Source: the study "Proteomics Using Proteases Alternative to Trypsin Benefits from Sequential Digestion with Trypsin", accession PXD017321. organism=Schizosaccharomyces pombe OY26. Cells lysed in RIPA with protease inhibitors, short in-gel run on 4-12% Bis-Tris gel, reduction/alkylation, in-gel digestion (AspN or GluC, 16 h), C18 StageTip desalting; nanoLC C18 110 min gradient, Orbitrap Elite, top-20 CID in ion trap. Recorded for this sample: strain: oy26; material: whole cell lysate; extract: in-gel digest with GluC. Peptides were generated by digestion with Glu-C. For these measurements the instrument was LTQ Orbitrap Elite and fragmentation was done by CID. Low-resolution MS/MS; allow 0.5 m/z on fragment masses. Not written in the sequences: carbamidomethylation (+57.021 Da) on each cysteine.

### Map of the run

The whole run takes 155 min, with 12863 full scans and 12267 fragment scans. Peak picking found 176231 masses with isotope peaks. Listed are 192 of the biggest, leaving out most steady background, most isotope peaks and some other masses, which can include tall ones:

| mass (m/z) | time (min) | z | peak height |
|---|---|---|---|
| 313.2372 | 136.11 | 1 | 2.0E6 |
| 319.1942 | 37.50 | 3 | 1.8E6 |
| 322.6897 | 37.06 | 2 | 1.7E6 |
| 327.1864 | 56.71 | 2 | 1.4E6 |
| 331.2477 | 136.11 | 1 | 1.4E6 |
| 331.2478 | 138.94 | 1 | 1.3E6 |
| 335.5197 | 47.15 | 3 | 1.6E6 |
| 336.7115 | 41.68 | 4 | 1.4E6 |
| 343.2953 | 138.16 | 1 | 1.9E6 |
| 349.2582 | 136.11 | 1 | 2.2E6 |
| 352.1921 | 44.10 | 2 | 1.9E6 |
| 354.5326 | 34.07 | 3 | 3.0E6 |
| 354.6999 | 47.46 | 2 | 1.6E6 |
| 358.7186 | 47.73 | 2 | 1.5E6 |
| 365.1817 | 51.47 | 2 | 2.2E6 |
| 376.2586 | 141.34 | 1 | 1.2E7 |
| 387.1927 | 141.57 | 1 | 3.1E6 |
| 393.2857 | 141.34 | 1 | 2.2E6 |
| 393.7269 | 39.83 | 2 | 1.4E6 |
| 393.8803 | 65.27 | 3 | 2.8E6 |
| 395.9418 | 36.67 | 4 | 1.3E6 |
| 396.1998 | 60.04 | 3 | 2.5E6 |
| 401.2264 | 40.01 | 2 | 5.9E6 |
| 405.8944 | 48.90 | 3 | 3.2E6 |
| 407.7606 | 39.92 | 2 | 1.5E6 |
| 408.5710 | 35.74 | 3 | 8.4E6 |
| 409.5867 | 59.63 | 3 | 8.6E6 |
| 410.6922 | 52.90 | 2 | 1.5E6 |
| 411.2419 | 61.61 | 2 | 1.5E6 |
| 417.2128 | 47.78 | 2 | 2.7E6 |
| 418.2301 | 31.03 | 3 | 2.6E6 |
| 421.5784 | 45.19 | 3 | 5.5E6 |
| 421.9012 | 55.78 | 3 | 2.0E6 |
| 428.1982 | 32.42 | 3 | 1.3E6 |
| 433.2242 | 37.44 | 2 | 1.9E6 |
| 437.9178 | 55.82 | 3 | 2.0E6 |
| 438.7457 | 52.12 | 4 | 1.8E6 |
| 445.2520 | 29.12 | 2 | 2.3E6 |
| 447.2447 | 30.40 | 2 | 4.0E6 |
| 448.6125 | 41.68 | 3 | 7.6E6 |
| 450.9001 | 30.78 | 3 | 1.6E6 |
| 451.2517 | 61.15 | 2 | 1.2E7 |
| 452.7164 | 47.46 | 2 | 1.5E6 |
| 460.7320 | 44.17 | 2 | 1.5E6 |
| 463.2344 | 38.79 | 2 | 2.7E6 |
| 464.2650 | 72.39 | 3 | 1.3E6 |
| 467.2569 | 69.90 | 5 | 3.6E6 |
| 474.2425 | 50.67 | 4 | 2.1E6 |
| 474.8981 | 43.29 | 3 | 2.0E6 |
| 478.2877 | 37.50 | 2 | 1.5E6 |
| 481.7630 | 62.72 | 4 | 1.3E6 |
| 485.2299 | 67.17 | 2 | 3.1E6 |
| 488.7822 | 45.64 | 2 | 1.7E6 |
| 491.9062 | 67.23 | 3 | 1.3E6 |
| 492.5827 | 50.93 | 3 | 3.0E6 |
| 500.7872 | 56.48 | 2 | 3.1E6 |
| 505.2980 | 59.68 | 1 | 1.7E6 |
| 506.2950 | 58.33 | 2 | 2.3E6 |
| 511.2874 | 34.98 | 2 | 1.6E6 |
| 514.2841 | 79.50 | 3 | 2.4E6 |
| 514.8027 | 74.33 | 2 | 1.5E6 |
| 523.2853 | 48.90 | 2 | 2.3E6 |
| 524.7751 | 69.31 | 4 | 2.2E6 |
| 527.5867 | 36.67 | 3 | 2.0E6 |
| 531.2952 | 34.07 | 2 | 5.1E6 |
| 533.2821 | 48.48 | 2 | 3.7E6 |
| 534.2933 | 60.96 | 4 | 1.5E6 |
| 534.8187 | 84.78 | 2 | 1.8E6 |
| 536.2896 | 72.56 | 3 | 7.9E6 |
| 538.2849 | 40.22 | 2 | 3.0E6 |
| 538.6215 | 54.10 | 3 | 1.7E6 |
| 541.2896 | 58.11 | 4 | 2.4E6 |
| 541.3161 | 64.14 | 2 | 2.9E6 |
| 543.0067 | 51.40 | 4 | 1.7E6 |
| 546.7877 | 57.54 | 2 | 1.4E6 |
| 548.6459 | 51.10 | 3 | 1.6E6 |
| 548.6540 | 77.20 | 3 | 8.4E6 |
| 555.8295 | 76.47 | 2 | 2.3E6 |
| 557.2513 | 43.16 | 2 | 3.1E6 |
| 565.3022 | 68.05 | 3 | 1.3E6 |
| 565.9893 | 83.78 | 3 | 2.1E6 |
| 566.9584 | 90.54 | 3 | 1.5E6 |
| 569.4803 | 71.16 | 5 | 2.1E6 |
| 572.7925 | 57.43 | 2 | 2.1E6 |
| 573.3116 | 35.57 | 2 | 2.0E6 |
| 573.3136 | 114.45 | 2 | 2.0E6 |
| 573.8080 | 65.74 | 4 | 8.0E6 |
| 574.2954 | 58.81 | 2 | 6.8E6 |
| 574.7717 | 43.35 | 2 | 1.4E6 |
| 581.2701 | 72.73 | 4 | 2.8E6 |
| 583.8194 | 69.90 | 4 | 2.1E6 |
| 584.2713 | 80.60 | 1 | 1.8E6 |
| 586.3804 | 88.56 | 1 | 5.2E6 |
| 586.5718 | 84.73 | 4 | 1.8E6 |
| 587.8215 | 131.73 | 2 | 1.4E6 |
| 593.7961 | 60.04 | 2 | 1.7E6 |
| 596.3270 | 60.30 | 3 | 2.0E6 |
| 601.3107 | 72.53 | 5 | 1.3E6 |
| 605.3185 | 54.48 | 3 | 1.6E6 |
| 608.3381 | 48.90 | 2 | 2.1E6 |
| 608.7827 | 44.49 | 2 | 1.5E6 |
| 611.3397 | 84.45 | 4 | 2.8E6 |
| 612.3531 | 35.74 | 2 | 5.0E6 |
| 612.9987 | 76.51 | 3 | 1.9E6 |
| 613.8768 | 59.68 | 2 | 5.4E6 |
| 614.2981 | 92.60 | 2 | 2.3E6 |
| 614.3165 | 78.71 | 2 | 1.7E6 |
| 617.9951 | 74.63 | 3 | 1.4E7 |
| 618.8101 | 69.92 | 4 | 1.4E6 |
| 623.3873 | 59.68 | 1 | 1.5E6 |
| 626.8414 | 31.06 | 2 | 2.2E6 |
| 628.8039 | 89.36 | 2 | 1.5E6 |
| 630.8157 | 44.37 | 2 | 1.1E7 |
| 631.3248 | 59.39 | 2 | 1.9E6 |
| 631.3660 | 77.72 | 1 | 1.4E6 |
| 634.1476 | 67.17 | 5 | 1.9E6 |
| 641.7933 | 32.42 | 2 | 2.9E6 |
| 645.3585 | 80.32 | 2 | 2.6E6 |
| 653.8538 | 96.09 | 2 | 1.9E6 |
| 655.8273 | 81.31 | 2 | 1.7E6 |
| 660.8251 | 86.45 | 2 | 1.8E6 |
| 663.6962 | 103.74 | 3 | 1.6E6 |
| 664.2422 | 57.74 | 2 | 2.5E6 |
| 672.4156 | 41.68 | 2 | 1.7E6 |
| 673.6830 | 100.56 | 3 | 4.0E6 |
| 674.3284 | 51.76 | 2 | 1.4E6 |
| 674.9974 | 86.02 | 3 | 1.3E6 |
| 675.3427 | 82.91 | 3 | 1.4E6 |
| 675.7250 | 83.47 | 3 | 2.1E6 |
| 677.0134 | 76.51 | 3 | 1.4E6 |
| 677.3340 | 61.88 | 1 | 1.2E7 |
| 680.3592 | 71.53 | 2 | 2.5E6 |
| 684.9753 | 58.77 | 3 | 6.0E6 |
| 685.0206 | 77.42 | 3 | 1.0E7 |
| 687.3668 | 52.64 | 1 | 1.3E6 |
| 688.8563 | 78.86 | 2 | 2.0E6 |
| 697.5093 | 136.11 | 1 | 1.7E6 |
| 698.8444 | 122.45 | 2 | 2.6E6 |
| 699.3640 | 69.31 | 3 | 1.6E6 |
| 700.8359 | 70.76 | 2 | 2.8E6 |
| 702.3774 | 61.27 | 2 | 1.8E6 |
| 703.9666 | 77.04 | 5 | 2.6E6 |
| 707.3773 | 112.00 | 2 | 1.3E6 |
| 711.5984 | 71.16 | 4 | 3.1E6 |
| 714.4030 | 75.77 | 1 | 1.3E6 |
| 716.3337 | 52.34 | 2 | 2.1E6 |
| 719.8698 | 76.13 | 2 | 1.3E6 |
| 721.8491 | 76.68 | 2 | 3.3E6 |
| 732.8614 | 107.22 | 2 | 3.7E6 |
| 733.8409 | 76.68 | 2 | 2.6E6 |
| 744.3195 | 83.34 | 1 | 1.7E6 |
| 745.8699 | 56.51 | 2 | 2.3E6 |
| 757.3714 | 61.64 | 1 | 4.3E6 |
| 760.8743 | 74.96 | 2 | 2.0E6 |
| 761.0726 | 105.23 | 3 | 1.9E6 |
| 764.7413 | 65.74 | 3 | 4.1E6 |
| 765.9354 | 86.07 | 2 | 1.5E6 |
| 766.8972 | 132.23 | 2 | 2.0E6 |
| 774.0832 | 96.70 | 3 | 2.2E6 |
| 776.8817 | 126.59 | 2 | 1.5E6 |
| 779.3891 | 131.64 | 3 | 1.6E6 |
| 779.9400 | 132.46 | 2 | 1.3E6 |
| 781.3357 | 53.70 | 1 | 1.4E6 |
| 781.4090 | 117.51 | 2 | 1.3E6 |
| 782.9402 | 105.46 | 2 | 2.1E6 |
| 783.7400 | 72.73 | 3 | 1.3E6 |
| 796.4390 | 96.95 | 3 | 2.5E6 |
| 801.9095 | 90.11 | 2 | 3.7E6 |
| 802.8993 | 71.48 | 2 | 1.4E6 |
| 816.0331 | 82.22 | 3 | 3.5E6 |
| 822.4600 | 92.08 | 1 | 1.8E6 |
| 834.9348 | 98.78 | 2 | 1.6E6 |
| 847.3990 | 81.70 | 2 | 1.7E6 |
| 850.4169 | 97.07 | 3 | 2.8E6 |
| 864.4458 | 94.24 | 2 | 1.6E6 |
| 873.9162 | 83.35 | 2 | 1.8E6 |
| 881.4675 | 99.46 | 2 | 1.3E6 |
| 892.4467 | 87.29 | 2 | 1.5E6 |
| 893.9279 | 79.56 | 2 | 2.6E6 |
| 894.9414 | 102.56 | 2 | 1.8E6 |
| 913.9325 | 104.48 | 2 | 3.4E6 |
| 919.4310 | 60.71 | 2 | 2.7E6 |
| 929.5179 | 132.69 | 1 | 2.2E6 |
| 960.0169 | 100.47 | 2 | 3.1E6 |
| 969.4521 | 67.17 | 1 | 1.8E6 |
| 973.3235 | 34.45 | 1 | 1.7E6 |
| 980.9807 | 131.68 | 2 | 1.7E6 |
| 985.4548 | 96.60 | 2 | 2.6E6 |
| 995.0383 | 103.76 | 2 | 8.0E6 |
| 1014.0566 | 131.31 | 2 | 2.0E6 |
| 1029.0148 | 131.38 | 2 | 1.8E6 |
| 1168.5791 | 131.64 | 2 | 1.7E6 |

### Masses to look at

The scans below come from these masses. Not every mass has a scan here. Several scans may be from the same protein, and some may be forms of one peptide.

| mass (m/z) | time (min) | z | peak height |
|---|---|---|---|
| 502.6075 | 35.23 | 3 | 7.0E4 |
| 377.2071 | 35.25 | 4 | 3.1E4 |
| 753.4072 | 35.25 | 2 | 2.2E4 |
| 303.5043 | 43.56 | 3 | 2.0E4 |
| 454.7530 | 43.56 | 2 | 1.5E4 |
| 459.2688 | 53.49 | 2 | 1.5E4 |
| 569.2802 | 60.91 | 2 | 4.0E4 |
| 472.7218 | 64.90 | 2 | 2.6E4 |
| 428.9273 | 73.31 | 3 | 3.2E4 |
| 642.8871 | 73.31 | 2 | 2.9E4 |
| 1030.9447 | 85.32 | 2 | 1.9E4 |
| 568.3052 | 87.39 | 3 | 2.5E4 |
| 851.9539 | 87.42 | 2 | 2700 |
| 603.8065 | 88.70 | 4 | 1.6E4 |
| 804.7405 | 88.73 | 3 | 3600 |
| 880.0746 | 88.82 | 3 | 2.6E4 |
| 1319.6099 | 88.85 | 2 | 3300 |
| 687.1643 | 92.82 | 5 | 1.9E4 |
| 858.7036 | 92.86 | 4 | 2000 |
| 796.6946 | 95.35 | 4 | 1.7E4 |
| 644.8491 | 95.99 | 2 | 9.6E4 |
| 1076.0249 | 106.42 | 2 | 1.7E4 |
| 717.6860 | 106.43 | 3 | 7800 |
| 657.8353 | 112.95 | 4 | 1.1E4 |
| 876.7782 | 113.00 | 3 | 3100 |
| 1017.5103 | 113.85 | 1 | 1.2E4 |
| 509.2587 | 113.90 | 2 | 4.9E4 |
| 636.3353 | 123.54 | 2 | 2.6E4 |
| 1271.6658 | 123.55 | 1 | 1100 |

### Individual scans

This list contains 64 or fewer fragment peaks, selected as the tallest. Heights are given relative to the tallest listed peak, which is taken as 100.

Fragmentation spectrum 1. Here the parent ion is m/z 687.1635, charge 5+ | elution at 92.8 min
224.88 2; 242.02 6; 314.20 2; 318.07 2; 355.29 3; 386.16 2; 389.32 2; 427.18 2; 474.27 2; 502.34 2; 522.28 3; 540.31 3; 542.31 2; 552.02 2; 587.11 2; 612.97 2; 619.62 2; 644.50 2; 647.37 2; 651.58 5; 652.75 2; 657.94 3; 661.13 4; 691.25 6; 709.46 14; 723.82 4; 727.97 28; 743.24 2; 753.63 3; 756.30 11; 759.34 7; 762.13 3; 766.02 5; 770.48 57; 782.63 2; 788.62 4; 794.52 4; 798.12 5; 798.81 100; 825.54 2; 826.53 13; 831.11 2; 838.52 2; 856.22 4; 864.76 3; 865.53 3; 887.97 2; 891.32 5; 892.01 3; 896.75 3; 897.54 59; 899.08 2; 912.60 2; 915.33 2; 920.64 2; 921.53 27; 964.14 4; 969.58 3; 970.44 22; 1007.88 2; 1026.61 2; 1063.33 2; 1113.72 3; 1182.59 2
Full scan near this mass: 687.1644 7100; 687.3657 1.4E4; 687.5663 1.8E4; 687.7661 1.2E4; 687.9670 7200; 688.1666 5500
Peak identities: b2 (242.02), b3 (355.29), y13²⁺ or y20³⁺ (709.46), y25³⁺ (897.54), y17²⁺ (912.60), y20²⁺ (1063.33), y21²⁺ (1113.72)
Ranking:
  IQLGLFAPTQHTSTLIGHVLTSRTGSETVTHE (confidence 0.90)
From: Uncharacterized N-acetyltransferase C9.02c (SPAC9.02c, Q9UT25)

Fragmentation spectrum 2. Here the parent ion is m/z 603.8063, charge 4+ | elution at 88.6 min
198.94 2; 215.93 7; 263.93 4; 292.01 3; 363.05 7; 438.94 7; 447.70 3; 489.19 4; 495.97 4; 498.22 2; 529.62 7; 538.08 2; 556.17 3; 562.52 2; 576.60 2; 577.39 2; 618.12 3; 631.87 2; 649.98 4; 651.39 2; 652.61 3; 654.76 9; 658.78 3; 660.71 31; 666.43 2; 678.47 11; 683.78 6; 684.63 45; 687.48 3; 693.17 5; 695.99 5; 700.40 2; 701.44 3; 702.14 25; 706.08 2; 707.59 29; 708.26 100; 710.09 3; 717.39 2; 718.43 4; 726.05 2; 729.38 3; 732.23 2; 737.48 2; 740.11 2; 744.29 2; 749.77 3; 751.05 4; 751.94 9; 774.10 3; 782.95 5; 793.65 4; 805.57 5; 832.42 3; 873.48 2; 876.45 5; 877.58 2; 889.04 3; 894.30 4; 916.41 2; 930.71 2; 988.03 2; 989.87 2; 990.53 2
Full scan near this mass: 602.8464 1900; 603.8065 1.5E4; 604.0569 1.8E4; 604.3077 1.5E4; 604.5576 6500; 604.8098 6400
Peak identities: b2 (292.01), b3 (363.05), y5 (651.39), y17-H2O³⁺ or y17-NH3³⁺ (654.76), y17³⁺ (660.71), y18-H2O³⁺ or y18-NH3³⁺ (678.47), y19-H2O³⁺ or y19-NH3³⁺ (702.14), y12²⁺ (726.05), b7-H2O (732.23), y7 (876.45), y7 13C (877.58), y15²⁺ (889.04)
Ranking:
  CMAASDNVIRLGFTPKFKDIE (confidence 0.99)
From: Mannose-6-phosphate isomerase (pmi40, O43014)

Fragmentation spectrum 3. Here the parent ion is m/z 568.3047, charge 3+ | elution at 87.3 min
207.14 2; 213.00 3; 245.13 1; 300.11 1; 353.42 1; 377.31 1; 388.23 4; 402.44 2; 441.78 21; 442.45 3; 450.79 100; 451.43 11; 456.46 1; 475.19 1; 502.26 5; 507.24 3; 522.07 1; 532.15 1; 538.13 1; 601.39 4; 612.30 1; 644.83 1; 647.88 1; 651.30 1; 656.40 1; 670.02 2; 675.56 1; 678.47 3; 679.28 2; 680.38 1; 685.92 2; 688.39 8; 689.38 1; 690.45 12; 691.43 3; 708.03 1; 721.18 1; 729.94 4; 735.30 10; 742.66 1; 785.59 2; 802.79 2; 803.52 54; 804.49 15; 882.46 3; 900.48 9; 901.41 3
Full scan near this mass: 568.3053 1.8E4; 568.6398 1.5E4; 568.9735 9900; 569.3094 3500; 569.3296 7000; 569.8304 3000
Peak identities: b8-H2O²⁺ or y8-H2O²⁺ (441.78), y8²⁺ or b8²⁺ (450.79), y4 (502.26), y9²⁺ (507.24), y12²⁺ (678.47), y6 (688.39), y6 13C (689.38), b6 (690.45), b6 13C (691.43), b13²⁺ (729.94), y13²⁺ (735.30), b7 or y7 (803.52), y8 or b8 (900.48)
Ranking:
  SFLKDVIPDSVRTPE (confidence 0.99)
From: Putative glycine dehydrogenase (decarboxylating), mitochondrial (gcv2, Q09785)

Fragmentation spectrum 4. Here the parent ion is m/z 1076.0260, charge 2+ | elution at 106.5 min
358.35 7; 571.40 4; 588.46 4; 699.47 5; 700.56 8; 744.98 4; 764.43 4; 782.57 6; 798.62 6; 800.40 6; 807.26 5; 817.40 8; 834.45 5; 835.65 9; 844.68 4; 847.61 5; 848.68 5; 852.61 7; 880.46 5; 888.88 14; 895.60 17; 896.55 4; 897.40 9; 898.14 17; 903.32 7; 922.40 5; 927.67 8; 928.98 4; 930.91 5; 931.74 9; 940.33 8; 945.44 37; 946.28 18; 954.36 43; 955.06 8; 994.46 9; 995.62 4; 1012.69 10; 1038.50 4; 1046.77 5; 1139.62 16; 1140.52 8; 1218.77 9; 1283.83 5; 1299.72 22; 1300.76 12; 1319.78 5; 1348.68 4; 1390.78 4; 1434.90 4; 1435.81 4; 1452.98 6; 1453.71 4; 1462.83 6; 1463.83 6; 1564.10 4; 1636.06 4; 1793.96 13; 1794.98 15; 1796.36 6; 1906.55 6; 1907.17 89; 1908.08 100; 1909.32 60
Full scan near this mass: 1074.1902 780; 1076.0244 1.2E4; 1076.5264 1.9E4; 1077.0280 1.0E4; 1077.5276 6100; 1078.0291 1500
Peak identities: y3 (358.35), b6 (588.46), y6 (699.47), y7 (798.62), b8-H2O (834.45), b8-NH3 (835.65), b8 (852.61), b16²⁺ (897.40), y8 (927.67), b17²⁺ (954.36), b9-H2O (994.46), b9 (1012.69), y10 (1139.62), y10 13C (1140.52), y11 (1299.72), y11 13C (1300.76), b13-H2O (1434.90), b13-NH3 (1435.81), b13 (1452.98), y12 (1462.83), y12 13C (1463.83), b16 (1793.96), b16 13C (1794.98), b17 (1907.17), b17 13C (1908.08)
Ranking:
  ANLFAATYCPDEVKNVLPE (confidence 0.99)
From: Probable coatomer subunit beta' (sec27, O42937)

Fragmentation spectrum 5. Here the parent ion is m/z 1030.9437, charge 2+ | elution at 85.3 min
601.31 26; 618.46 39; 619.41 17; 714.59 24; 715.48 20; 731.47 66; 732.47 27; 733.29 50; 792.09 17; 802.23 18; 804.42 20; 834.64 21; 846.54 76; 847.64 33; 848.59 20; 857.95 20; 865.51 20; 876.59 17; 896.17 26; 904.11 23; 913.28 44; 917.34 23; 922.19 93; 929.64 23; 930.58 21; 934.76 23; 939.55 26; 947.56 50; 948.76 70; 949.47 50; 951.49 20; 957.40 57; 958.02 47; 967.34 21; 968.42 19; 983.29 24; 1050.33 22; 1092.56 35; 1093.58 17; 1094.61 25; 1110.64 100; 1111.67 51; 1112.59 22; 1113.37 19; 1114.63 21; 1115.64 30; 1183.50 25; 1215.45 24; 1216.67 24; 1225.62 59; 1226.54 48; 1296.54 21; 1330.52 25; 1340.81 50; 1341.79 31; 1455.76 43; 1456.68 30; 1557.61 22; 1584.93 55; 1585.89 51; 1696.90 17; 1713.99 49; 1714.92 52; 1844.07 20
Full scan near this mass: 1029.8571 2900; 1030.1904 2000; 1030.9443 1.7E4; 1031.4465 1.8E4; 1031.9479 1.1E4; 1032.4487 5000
Peak identities: b5-NH3 (601.31), b5 (618.46), b5 13C (619.41), b6-NH3 (714.59), b6 (731.47), b6 13C (732.47), b7 (846.54), b7 13C (847.64), b15²⁺ (922.19), b8-H2O (929.64), b8 (947.56), y8 (951.49), b9 (1110.64), b9 13C (1111.67), y10 (1215.45), b10 (1225.62), b10 13C (1226.54), y11 (1330.52), b11 (1340.81), b11 13C (1341.79), b12 (1455.76), b12 13C (1456.68), y13 (1557.61), b13 (1584.93), b13 13C (1585.89)
Ranking:
  LKVYNLDTYDDDEEEAE (confidence 0.99)
From: Uncharacterized WD repeat-containing protein C17D11.16 (SPBC1711.16, Q9P775)

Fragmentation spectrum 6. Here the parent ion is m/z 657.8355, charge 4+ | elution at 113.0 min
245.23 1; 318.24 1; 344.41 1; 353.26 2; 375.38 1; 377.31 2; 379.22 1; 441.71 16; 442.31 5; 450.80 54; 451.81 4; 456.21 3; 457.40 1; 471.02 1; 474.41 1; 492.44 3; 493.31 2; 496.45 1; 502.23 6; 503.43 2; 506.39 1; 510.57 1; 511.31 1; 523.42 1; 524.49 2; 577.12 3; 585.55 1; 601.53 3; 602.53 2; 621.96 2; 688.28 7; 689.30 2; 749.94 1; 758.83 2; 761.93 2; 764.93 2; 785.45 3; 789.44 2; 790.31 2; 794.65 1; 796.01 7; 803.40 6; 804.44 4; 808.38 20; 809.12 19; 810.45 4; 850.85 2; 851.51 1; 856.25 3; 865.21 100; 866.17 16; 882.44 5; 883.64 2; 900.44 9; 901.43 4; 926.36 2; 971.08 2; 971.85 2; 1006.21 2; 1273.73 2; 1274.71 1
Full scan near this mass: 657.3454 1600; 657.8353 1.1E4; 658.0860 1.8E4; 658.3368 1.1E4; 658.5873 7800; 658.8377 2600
Peak identities: y8-H2O²⁺ (441.71), y8²⁺ (450.80), y4 (502.23), y6 (688.28), y6 13C (689.30), y7 (803.40), y7 13C (804.44), b14²⁺ or y14²⁺ (808.38), b15²⁺ (865.21), y8-H2O (882.44), y8 (900.44), y8 13C (901.43), b8 (926.36), b17²⁺ (971.08), b11 (1273.73), b11 13C (1274.71)
Ranking:
  SLGYKDFDSFLKDVIPDSVRTPE (confidence 0.99)
From: Putative glycine dehydrogenase (decarboxylating), mitochondrial (gcv2, Q09785)

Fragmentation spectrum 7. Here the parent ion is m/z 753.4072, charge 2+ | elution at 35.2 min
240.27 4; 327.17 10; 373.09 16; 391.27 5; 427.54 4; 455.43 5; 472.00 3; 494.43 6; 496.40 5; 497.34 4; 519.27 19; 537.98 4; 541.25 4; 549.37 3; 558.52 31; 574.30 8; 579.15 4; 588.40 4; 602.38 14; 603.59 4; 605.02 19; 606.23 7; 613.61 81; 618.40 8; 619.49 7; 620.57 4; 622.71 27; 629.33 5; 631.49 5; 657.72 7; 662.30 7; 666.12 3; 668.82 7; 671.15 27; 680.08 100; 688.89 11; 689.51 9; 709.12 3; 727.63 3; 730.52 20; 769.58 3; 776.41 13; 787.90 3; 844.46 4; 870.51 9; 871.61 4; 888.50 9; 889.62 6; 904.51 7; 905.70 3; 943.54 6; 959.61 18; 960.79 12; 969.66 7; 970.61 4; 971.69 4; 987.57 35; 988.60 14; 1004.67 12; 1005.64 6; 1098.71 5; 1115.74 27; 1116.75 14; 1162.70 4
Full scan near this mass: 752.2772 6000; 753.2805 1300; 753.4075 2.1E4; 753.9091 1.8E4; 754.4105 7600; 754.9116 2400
Peak identities: b3 (327.17), y3-H2O (373.09), y3 (391.27), b4 (455.43), y4 (519.27), b10²⁺ (558.52), a5 (574.30), b5 (602.38), b11-H2O²⁺ (613.61), y5 (618.40), b12²⁺ (680.08), b6 (730.52), b7-H2O (769.58), y7 (776.41), b8-H2O (870.51), b8 (888.50), b8 13C (889.62), y8 (904.51), y8 13C (905.70), a9 (959.61), b9-H2O (969.66), b9 (987.57), b9 13C (988.60), b10-NH3 (1098.71), b10 (1115.74), b10 13C (1116.75)
Ranking:
  AVRQFKGTVKQDE (confidence 0.99)
From: Mannose-6-phosphate isomerase (pmi40, O43014)

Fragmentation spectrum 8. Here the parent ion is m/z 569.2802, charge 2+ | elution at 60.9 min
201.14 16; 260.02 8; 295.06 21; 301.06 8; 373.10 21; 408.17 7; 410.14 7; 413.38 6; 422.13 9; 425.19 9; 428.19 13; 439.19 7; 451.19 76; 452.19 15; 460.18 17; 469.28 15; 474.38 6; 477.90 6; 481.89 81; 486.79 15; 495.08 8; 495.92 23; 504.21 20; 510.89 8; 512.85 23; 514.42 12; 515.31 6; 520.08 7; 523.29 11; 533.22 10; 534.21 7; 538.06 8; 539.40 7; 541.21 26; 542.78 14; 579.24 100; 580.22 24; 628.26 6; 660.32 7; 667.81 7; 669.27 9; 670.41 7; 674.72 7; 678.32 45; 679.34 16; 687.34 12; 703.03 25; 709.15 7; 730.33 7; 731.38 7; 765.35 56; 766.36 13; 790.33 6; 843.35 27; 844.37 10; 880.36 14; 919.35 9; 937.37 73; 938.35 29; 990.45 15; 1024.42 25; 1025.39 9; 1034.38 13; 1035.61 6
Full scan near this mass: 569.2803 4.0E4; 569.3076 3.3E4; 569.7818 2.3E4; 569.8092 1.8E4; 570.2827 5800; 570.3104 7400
Peak identities: b2 (201.14), y2 (295.06), b4 (373.10), b8²⁺ (422.13), y3 (451.19), y3 13C (452.19), b5 (460.18), y8²⁺ (469.28), y9²⁺ (512.85), b6-H2O (541.21), y4 (579.24), y4 13C (580.22), y5-H2O (660.32), b7-H2O (669.27), y5 (678.32), y5 13C (679.34), b7 (687.34), y6 (765.35), y6 13C (766.36), b8 (843.35), b8 13C (844.37), y7 (880.36), y8-H2O (919.35), y8 (937.37), y8 13C (938.35), b9 (990.45), y9 (1024.42), y9 13C (1025.39)
Ranking:
  LSGDSVQRFE (confidence 0.99)
From: Probable coatomer subunit beta' (sec27, O42937)

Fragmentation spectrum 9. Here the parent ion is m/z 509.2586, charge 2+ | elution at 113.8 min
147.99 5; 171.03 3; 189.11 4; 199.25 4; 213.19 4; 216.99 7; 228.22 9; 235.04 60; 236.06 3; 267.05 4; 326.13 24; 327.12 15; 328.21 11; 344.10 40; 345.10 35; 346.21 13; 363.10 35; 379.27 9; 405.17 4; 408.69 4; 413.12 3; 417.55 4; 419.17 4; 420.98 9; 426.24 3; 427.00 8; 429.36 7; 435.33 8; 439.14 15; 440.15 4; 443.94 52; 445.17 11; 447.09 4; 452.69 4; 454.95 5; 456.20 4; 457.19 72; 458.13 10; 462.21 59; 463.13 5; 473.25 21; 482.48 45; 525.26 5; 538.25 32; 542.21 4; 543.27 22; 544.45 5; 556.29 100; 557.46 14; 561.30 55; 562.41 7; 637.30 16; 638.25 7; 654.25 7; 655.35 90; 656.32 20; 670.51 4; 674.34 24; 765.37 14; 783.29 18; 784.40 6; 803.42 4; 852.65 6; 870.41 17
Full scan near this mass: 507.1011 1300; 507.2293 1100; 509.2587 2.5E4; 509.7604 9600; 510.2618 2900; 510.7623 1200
Peak identities: y1 (147.99), y2-H2O (216.99), y2 (235.04), b3-H2O (326.13), b3 (344.10), y3 (363.10), b4-H2O (439.14), b4-H2O 13C (440.15), b4 (457.19), b4 13C (458.13), y4 (462.21), y4 13C (463.13), b5-H2O (538.25), y5-H2O (543.27), y5-H2O 13C (544.45), b5 (556.29), b5 13C (557.46), y5 (561.30), y5 13C (562.41), b6-H2O (637.30), b6-H2O 13C (638.25), b6 (655.35), y6 (674.34), b7-H2O (765.37), b7 (783.29), b7 13C (784.40), y7 (803.42), b8 (870.41)
Ranking:
  [Acetyl]-ATELVVQSE (confidence 0.99)
From: Small ribosomal subunit protein uS17A (rps1101, P0CT73)

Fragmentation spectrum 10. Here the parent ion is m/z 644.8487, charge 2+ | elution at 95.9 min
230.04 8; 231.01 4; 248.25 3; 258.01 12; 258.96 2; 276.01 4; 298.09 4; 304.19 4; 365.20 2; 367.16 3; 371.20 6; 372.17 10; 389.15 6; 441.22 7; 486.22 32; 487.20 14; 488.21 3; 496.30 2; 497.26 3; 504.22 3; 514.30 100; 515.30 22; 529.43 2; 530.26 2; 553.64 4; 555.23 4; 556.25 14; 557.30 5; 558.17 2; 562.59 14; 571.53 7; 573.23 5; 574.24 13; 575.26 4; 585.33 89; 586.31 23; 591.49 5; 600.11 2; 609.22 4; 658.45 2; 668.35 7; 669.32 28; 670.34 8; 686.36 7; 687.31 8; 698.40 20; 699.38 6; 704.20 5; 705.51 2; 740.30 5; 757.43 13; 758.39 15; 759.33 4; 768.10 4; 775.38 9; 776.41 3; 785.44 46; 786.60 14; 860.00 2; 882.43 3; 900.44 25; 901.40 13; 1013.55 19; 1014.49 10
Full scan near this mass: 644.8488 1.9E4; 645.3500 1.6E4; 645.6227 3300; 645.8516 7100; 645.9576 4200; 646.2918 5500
Peak identities: a2 (248.25), b2-H2O (258.01), b2 (276.01), y2 (304.19), b3-H2O (371.20), b3-NH3 (372.17), b3 (389.15), b4-H2O (486.22), y4-H2O (496.30), y4-NH3 (497.26), b4 (504.22), y4 (514.30), y4 13C (515.30), b5-H2O (573.23), b5-NH3 (574.24), b5-NH3 13C (575.26), y5 (585.33), y5 13C (586.31), b6-H2O (686.36), b6-NH3 (687.31), y6 (698.40), y6 13C (699.38), b6 (704.20), b7-H2O (757.43), b7-NH3 (758.39), b7-NH3 13C (759.33), b7 (775.38), b7 13C (776.41), y7 (785.44), y7 13C (786.60), y8-H2O (882.43), y8 (900.44), y8 13C (901.40), y9 (1013.55), y9 13C (1014.49)
Ranking:
  QFLDSIAPLRE (confidence 0.99)
From: Mannose-6-phosphate isomerase (pmi40, O43014)

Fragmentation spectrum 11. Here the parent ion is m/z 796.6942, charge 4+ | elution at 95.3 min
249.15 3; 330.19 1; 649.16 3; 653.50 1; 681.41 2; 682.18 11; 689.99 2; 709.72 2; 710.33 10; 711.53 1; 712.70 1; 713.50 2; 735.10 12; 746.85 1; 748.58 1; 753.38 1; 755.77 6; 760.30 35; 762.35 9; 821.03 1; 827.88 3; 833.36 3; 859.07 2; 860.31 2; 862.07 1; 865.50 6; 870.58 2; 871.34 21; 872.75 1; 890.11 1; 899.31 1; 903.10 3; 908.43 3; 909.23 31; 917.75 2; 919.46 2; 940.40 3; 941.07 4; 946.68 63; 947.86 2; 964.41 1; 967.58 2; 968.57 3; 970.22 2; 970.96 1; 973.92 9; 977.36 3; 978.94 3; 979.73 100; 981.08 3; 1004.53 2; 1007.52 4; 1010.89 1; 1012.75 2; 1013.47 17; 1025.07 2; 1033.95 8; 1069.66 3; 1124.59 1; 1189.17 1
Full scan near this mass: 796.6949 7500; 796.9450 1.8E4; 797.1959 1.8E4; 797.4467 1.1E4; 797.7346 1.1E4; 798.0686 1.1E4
Peak identities: y2 (249.15), y8 (871.34), y26³⁺ or b26³⁺ (946.68), y18²⁺ (1013.47)
Ranking:
  FSILQTKVSPGQKQCIRGINGPSILLVTE (confidence 0.90)
From: Mannose-6-phosphate isomerase (pmi40, O43014)

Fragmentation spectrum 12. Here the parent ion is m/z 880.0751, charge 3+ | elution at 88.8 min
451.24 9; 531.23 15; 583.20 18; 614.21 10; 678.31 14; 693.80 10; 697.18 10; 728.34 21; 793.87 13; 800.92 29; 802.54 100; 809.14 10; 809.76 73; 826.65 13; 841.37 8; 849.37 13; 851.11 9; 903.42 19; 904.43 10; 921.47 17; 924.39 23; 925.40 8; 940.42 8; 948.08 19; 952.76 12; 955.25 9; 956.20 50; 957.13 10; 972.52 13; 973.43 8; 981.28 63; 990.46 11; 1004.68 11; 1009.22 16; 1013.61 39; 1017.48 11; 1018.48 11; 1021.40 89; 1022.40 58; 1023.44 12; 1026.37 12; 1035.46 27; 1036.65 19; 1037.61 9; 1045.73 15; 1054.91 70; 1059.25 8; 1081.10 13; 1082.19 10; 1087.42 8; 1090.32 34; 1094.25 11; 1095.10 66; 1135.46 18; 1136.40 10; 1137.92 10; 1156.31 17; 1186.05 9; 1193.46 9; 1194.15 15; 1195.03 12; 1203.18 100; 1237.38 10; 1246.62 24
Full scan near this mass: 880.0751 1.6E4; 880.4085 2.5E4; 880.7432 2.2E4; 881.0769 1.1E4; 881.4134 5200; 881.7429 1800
Peak identities: y4 (451.24), b5 (531.23), y5 (614.21), b6 (678.31), y6 (728.34), y14²⁺ (802.54), b15²⁺ (809.76), b9-H2O (903.42), b9 (921.47), y8 (924.39), y8 13C (925.40), y17²⁺ (952.76), b18²⁺ (956.20), y18²⁺ (981.28), b10-H2O (1017.48), b10-NH3 (1018.48), y9 (1021.40), y9 13C (1022.40), b10 (1035.46), b10 13C (1036.65), y19²⁺ (1054.91), y20²⁺ (1090.32), y10 (1135.46), y10 13C (1136.40), b12 (1246.62)
Ranking:
  SQLMAFGSVNPNEKNPPVNYSESE (confidence 0.99)
From: Putative glycine dehydrogenase (decarboxylating), mitochondrial (gcv2, Q09785)

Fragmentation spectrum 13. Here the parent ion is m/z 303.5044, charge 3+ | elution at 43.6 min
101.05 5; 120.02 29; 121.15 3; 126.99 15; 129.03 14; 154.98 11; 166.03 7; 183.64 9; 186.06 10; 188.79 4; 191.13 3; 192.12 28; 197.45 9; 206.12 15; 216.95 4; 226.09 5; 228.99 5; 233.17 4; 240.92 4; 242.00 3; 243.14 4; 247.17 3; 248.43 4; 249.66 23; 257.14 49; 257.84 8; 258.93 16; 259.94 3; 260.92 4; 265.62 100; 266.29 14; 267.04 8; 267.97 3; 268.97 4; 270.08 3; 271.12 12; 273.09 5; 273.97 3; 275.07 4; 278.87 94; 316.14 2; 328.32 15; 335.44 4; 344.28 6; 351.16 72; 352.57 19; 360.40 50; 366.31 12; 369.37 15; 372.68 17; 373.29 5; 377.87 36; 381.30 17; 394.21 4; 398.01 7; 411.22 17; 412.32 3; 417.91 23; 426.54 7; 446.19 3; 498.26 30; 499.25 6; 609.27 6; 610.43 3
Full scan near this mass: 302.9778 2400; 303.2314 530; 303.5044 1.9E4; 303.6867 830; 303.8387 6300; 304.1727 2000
Peak identities: F immonium (120.02), a2 (126.99), b2 (154.98), y1 (166.03), b4²⁺ (206.12), y4²⁺ (249.66), y3 (351.16), b7²⁺ (372.68), y6²⁺ (377.87), b4 (411.22), b4 13C (412.32), y4 (498.26), y4 13C (499.25)
Ranking:
  GPKQFGKF (confidence 0.99)
From: Small ribosomal subunit protein uS17A (rps1101, P0CT73)

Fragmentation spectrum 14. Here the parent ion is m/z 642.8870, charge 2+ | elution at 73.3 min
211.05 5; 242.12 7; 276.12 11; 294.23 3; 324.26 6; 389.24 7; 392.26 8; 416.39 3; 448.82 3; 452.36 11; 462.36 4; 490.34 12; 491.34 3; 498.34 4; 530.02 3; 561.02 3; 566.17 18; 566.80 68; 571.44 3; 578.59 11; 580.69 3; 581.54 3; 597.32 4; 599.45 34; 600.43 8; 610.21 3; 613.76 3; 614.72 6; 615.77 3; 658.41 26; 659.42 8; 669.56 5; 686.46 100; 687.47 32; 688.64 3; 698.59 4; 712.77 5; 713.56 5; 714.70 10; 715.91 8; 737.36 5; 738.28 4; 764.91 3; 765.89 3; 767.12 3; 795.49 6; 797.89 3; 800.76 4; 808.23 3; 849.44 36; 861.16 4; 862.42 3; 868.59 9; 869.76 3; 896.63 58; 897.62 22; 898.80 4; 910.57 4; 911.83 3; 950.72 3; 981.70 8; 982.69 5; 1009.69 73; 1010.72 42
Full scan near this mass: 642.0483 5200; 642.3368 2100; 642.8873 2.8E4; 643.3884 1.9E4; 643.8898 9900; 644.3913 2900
Peak identities: y2 (276.12), y3 (389.24), b7²⁺ (392.26), a4 (462.36), b4 (490.34), b4 13C (491.34), y5 (599.45), y5 13C (600.43), a6 (658.41), b6 (686.46), b6 13C (687.47), y6 (698.59), y7 (795.49), a8 (868.59), b8 (896.63), b8 13C (897.62), a9 (981.70), b9 (1009.69), b9 13C (1010.72)
Ranking:
  RAVYPVPLLKE (confidence 0.99)
From: Putative glycine dehydrogenase (decarboxylating), mitochondrial (gcv2, Q09785)

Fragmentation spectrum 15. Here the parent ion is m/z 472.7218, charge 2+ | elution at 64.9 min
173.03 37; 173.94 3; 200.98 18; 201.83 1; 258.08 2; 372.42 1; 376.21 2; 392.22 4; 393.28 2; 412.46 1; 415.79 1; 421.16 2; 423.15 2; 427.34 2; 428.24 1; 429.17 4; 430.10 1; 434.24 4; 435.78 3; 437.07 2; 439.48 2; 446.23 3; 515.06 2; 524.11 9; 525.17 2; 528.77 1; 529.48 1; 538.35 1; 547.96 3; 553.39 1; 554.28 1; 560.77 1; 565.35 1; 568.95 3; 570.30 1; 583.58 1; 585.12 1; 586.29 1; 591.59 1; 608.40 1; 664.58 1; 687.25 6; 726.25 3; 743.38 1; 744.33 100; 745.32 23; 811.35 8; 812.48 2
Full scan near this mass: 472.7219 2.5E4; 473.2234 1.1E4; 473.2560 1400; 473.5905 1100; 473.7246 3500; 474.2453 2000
Peak identities: a2 (173.03), b2 (200.98), y7²⁺ (429.17), y4 (524.11), y4 13C (525.17), y5 (687.25), y6-H2O (726.25), y6 (744.33), y6 13C (745.32), b7 (811.35), b7 13C (812.48)
Ranking:
  SLGYKDFD (confidence 0.98)
From: Putative glycine dehydrogenase (decarboxylating), mitochondrial (gcv2, Q09785)

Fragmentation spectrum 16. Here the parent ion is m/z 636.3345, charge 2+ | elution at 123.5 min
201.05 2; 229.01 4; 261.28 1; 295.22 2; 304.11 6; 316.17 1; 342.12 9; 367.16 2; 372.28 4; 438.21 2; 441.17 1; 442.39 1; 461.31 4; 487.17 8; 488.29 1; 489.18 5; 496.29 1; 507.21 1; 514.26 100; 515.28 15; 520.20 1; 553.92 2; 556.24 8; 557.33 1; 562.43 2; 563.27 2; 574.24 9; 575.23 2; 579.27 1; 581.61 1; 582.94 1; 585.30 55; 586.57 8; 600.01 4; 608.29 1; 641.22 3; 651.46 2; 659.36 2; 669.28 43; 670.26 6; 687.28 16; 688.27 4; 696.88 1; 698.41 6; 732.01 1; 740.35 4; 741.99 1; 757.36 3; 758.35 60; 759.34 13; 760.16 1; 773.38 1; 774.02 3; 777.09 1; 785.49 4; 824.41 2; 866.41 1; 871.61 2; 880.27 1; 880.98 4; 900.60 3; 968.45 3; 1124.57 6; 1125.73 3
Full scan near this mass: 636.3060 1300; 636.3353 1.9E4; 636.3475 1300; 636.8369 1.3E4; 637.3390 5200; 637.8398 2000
Compared with scan 10, this peptide measures about 17.03 Da lighter. The peaks in common include that scan's y2, y4, y5, y6 and y7. Shifted by that mass: that scan's b3 to 372.28, b4 to 487.17, b6 to 687.28, b7 to 758.35.
Peak identities: y2 (304.11), b3 (372.28), b4 (487.17), b4 13C (488.29), y4 (514.26), y4 13C (515.28), b5-H2O (556.24), b5-H2O 13C (557.33), b5 (574.24), b5 13C (575.23), y5 (585.30), b6-H2O (669.28), b6 (687.28), b6 13C (688.27), y6 (698.41), b7-H2O (740.35), b7 (758.35), b7 13C (759.34), y7 (785.49), b9 (968.45), b10 (1124.57), b10 13C (1125.73)
Ranking:
  [Gln->pyro-Glu]-QFLDSIAPLRE (confidence 0.99)
From: Mannose-6-phosphate isomerase (pmi40, O43014)

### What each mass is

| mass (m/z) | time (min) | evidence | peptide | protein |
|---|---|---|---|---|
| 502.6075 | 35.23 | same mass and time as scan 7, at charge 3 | AVRQFKGTVKQDE | pmi40 |
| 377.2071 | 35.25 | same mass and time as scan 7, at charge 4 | AVRQFKGTVKQDE | pmi40 |
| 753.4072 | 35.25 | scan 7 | AVRQFKGTVKQDE | pmi40 |
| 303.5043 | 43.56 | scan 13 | GPKQFGKF | rps1101 |
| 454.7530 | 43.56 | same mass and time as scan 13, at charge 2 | GPKQFGKF | rps1101 |
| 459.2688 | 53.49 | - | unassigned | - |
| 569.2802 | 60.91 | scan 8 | LSGDSVQRFE | sec27 |
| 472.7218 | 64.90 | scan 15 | SLGYKDFD | gcv2 |
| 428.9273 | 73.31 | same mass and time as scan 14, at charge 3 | RAVYPVPLLKE | gcv2 |
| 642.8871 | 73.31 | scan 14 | RAVYPVPLLKE | gcv2 |
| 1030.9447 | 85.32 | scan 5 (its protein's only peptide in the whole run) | LKVYNLDTYDDDEEEAE | SPBC1711.16 (rests on one peptide) |
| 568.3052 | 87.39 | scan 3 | SFLKDVIPDSVRTPE | gcv2 |
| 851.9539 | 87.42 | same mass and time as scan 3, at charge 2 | SFLKDVIPDSVRTPE | gcv2 |
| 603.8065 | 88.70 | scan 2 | CMAASDNVIRLGFTPKFKDIE | pmi40 |
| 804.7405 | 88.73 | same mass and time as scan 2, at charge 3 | CMAASDNVIRLGFTPKFKDIE | pmi40 |
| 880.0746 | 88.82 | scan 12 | SQLMAFGSVNPNEKNPPVNYSESE | gcv2 |
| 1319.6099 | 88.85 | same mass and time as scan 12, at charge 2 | SQLMAFGSVNPNEKNPPVNYSESE | gcv2 |
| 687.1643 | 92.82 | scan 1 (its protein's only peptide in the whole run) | IQLGLFAPTQHTSTLIGHVLTSRTGSETVTHE | SPAC9.02c (rests on one peptide) |
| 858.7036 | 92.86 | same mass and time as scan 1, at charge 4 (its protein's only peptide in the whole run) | IQLGLFAPTQHTSTLIGHVLTSRTGSETVTHE | SPAC9.02c (rests on one peptide) |
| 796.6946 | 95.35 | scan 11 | FSILQTKVSPGQKQCIRGINGPSILLVTE | pmi40 |
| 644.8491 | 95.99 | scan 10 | QFLDSIAPLRE | pmi40 |
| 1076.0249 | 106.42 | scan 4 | ANLFAATYCPDEVKNVLPE | sec27 |
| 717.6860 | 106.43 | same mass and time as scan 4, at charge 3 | ANLFAATYCPDEVKNVLPE | sec27 |
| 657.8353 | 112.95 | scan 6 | SLGYKDFDSFLKDVIPDSVRTPE | gcv2 |
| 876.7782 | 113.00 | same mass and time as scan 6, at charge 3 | SLGYKDFDSFLKDVIPDSVRTPE | gcv2 |
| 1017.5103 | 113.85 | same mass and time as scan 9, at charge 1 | [Acetyl]-ATELVVQSE | rps1101 |
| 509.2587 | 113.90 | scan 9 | [Acetyl]-ATELVVQSE | rps1101 |
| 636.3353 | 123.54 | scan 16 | [Gln->pyro-Glu]-QFLDSIAPLRE | pmi40 |
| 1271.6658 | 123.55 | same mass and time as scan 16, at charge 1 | [Gln->pyro-Glu]-QFLDSIAPLRE | pmi40 |

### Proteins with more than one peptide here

- Scans 2, 7, 10, 11 and 16: 4 peptides of Mannose-6-phosphate isomerase (pmi40, O43014). These scans cover residues 148-158, 164-176, 275-295 and 337-365 of its 412 residues.
- Scans 3, 6, 12, 14 and 15: 5 peptides of Putative glycine dehydrogenase (decarboxylating), mitochondrial (gcv2, Q09785). These scans cover residues 81-127 and 994-1004 of its 1031 residues.
- Scans 4 and 8: 2 peptides of Probable coatomer subunit beta' (sec27, O42937). These scans cover residues 637-646 and 754-772 of its 796 residues.
- Scans 9 and 13: 2 peptides of Small ribosomal subunit protein uS17A (rps1101, P0CT73). These scans cover residues 2-10 and 145-152 of its 152 residues.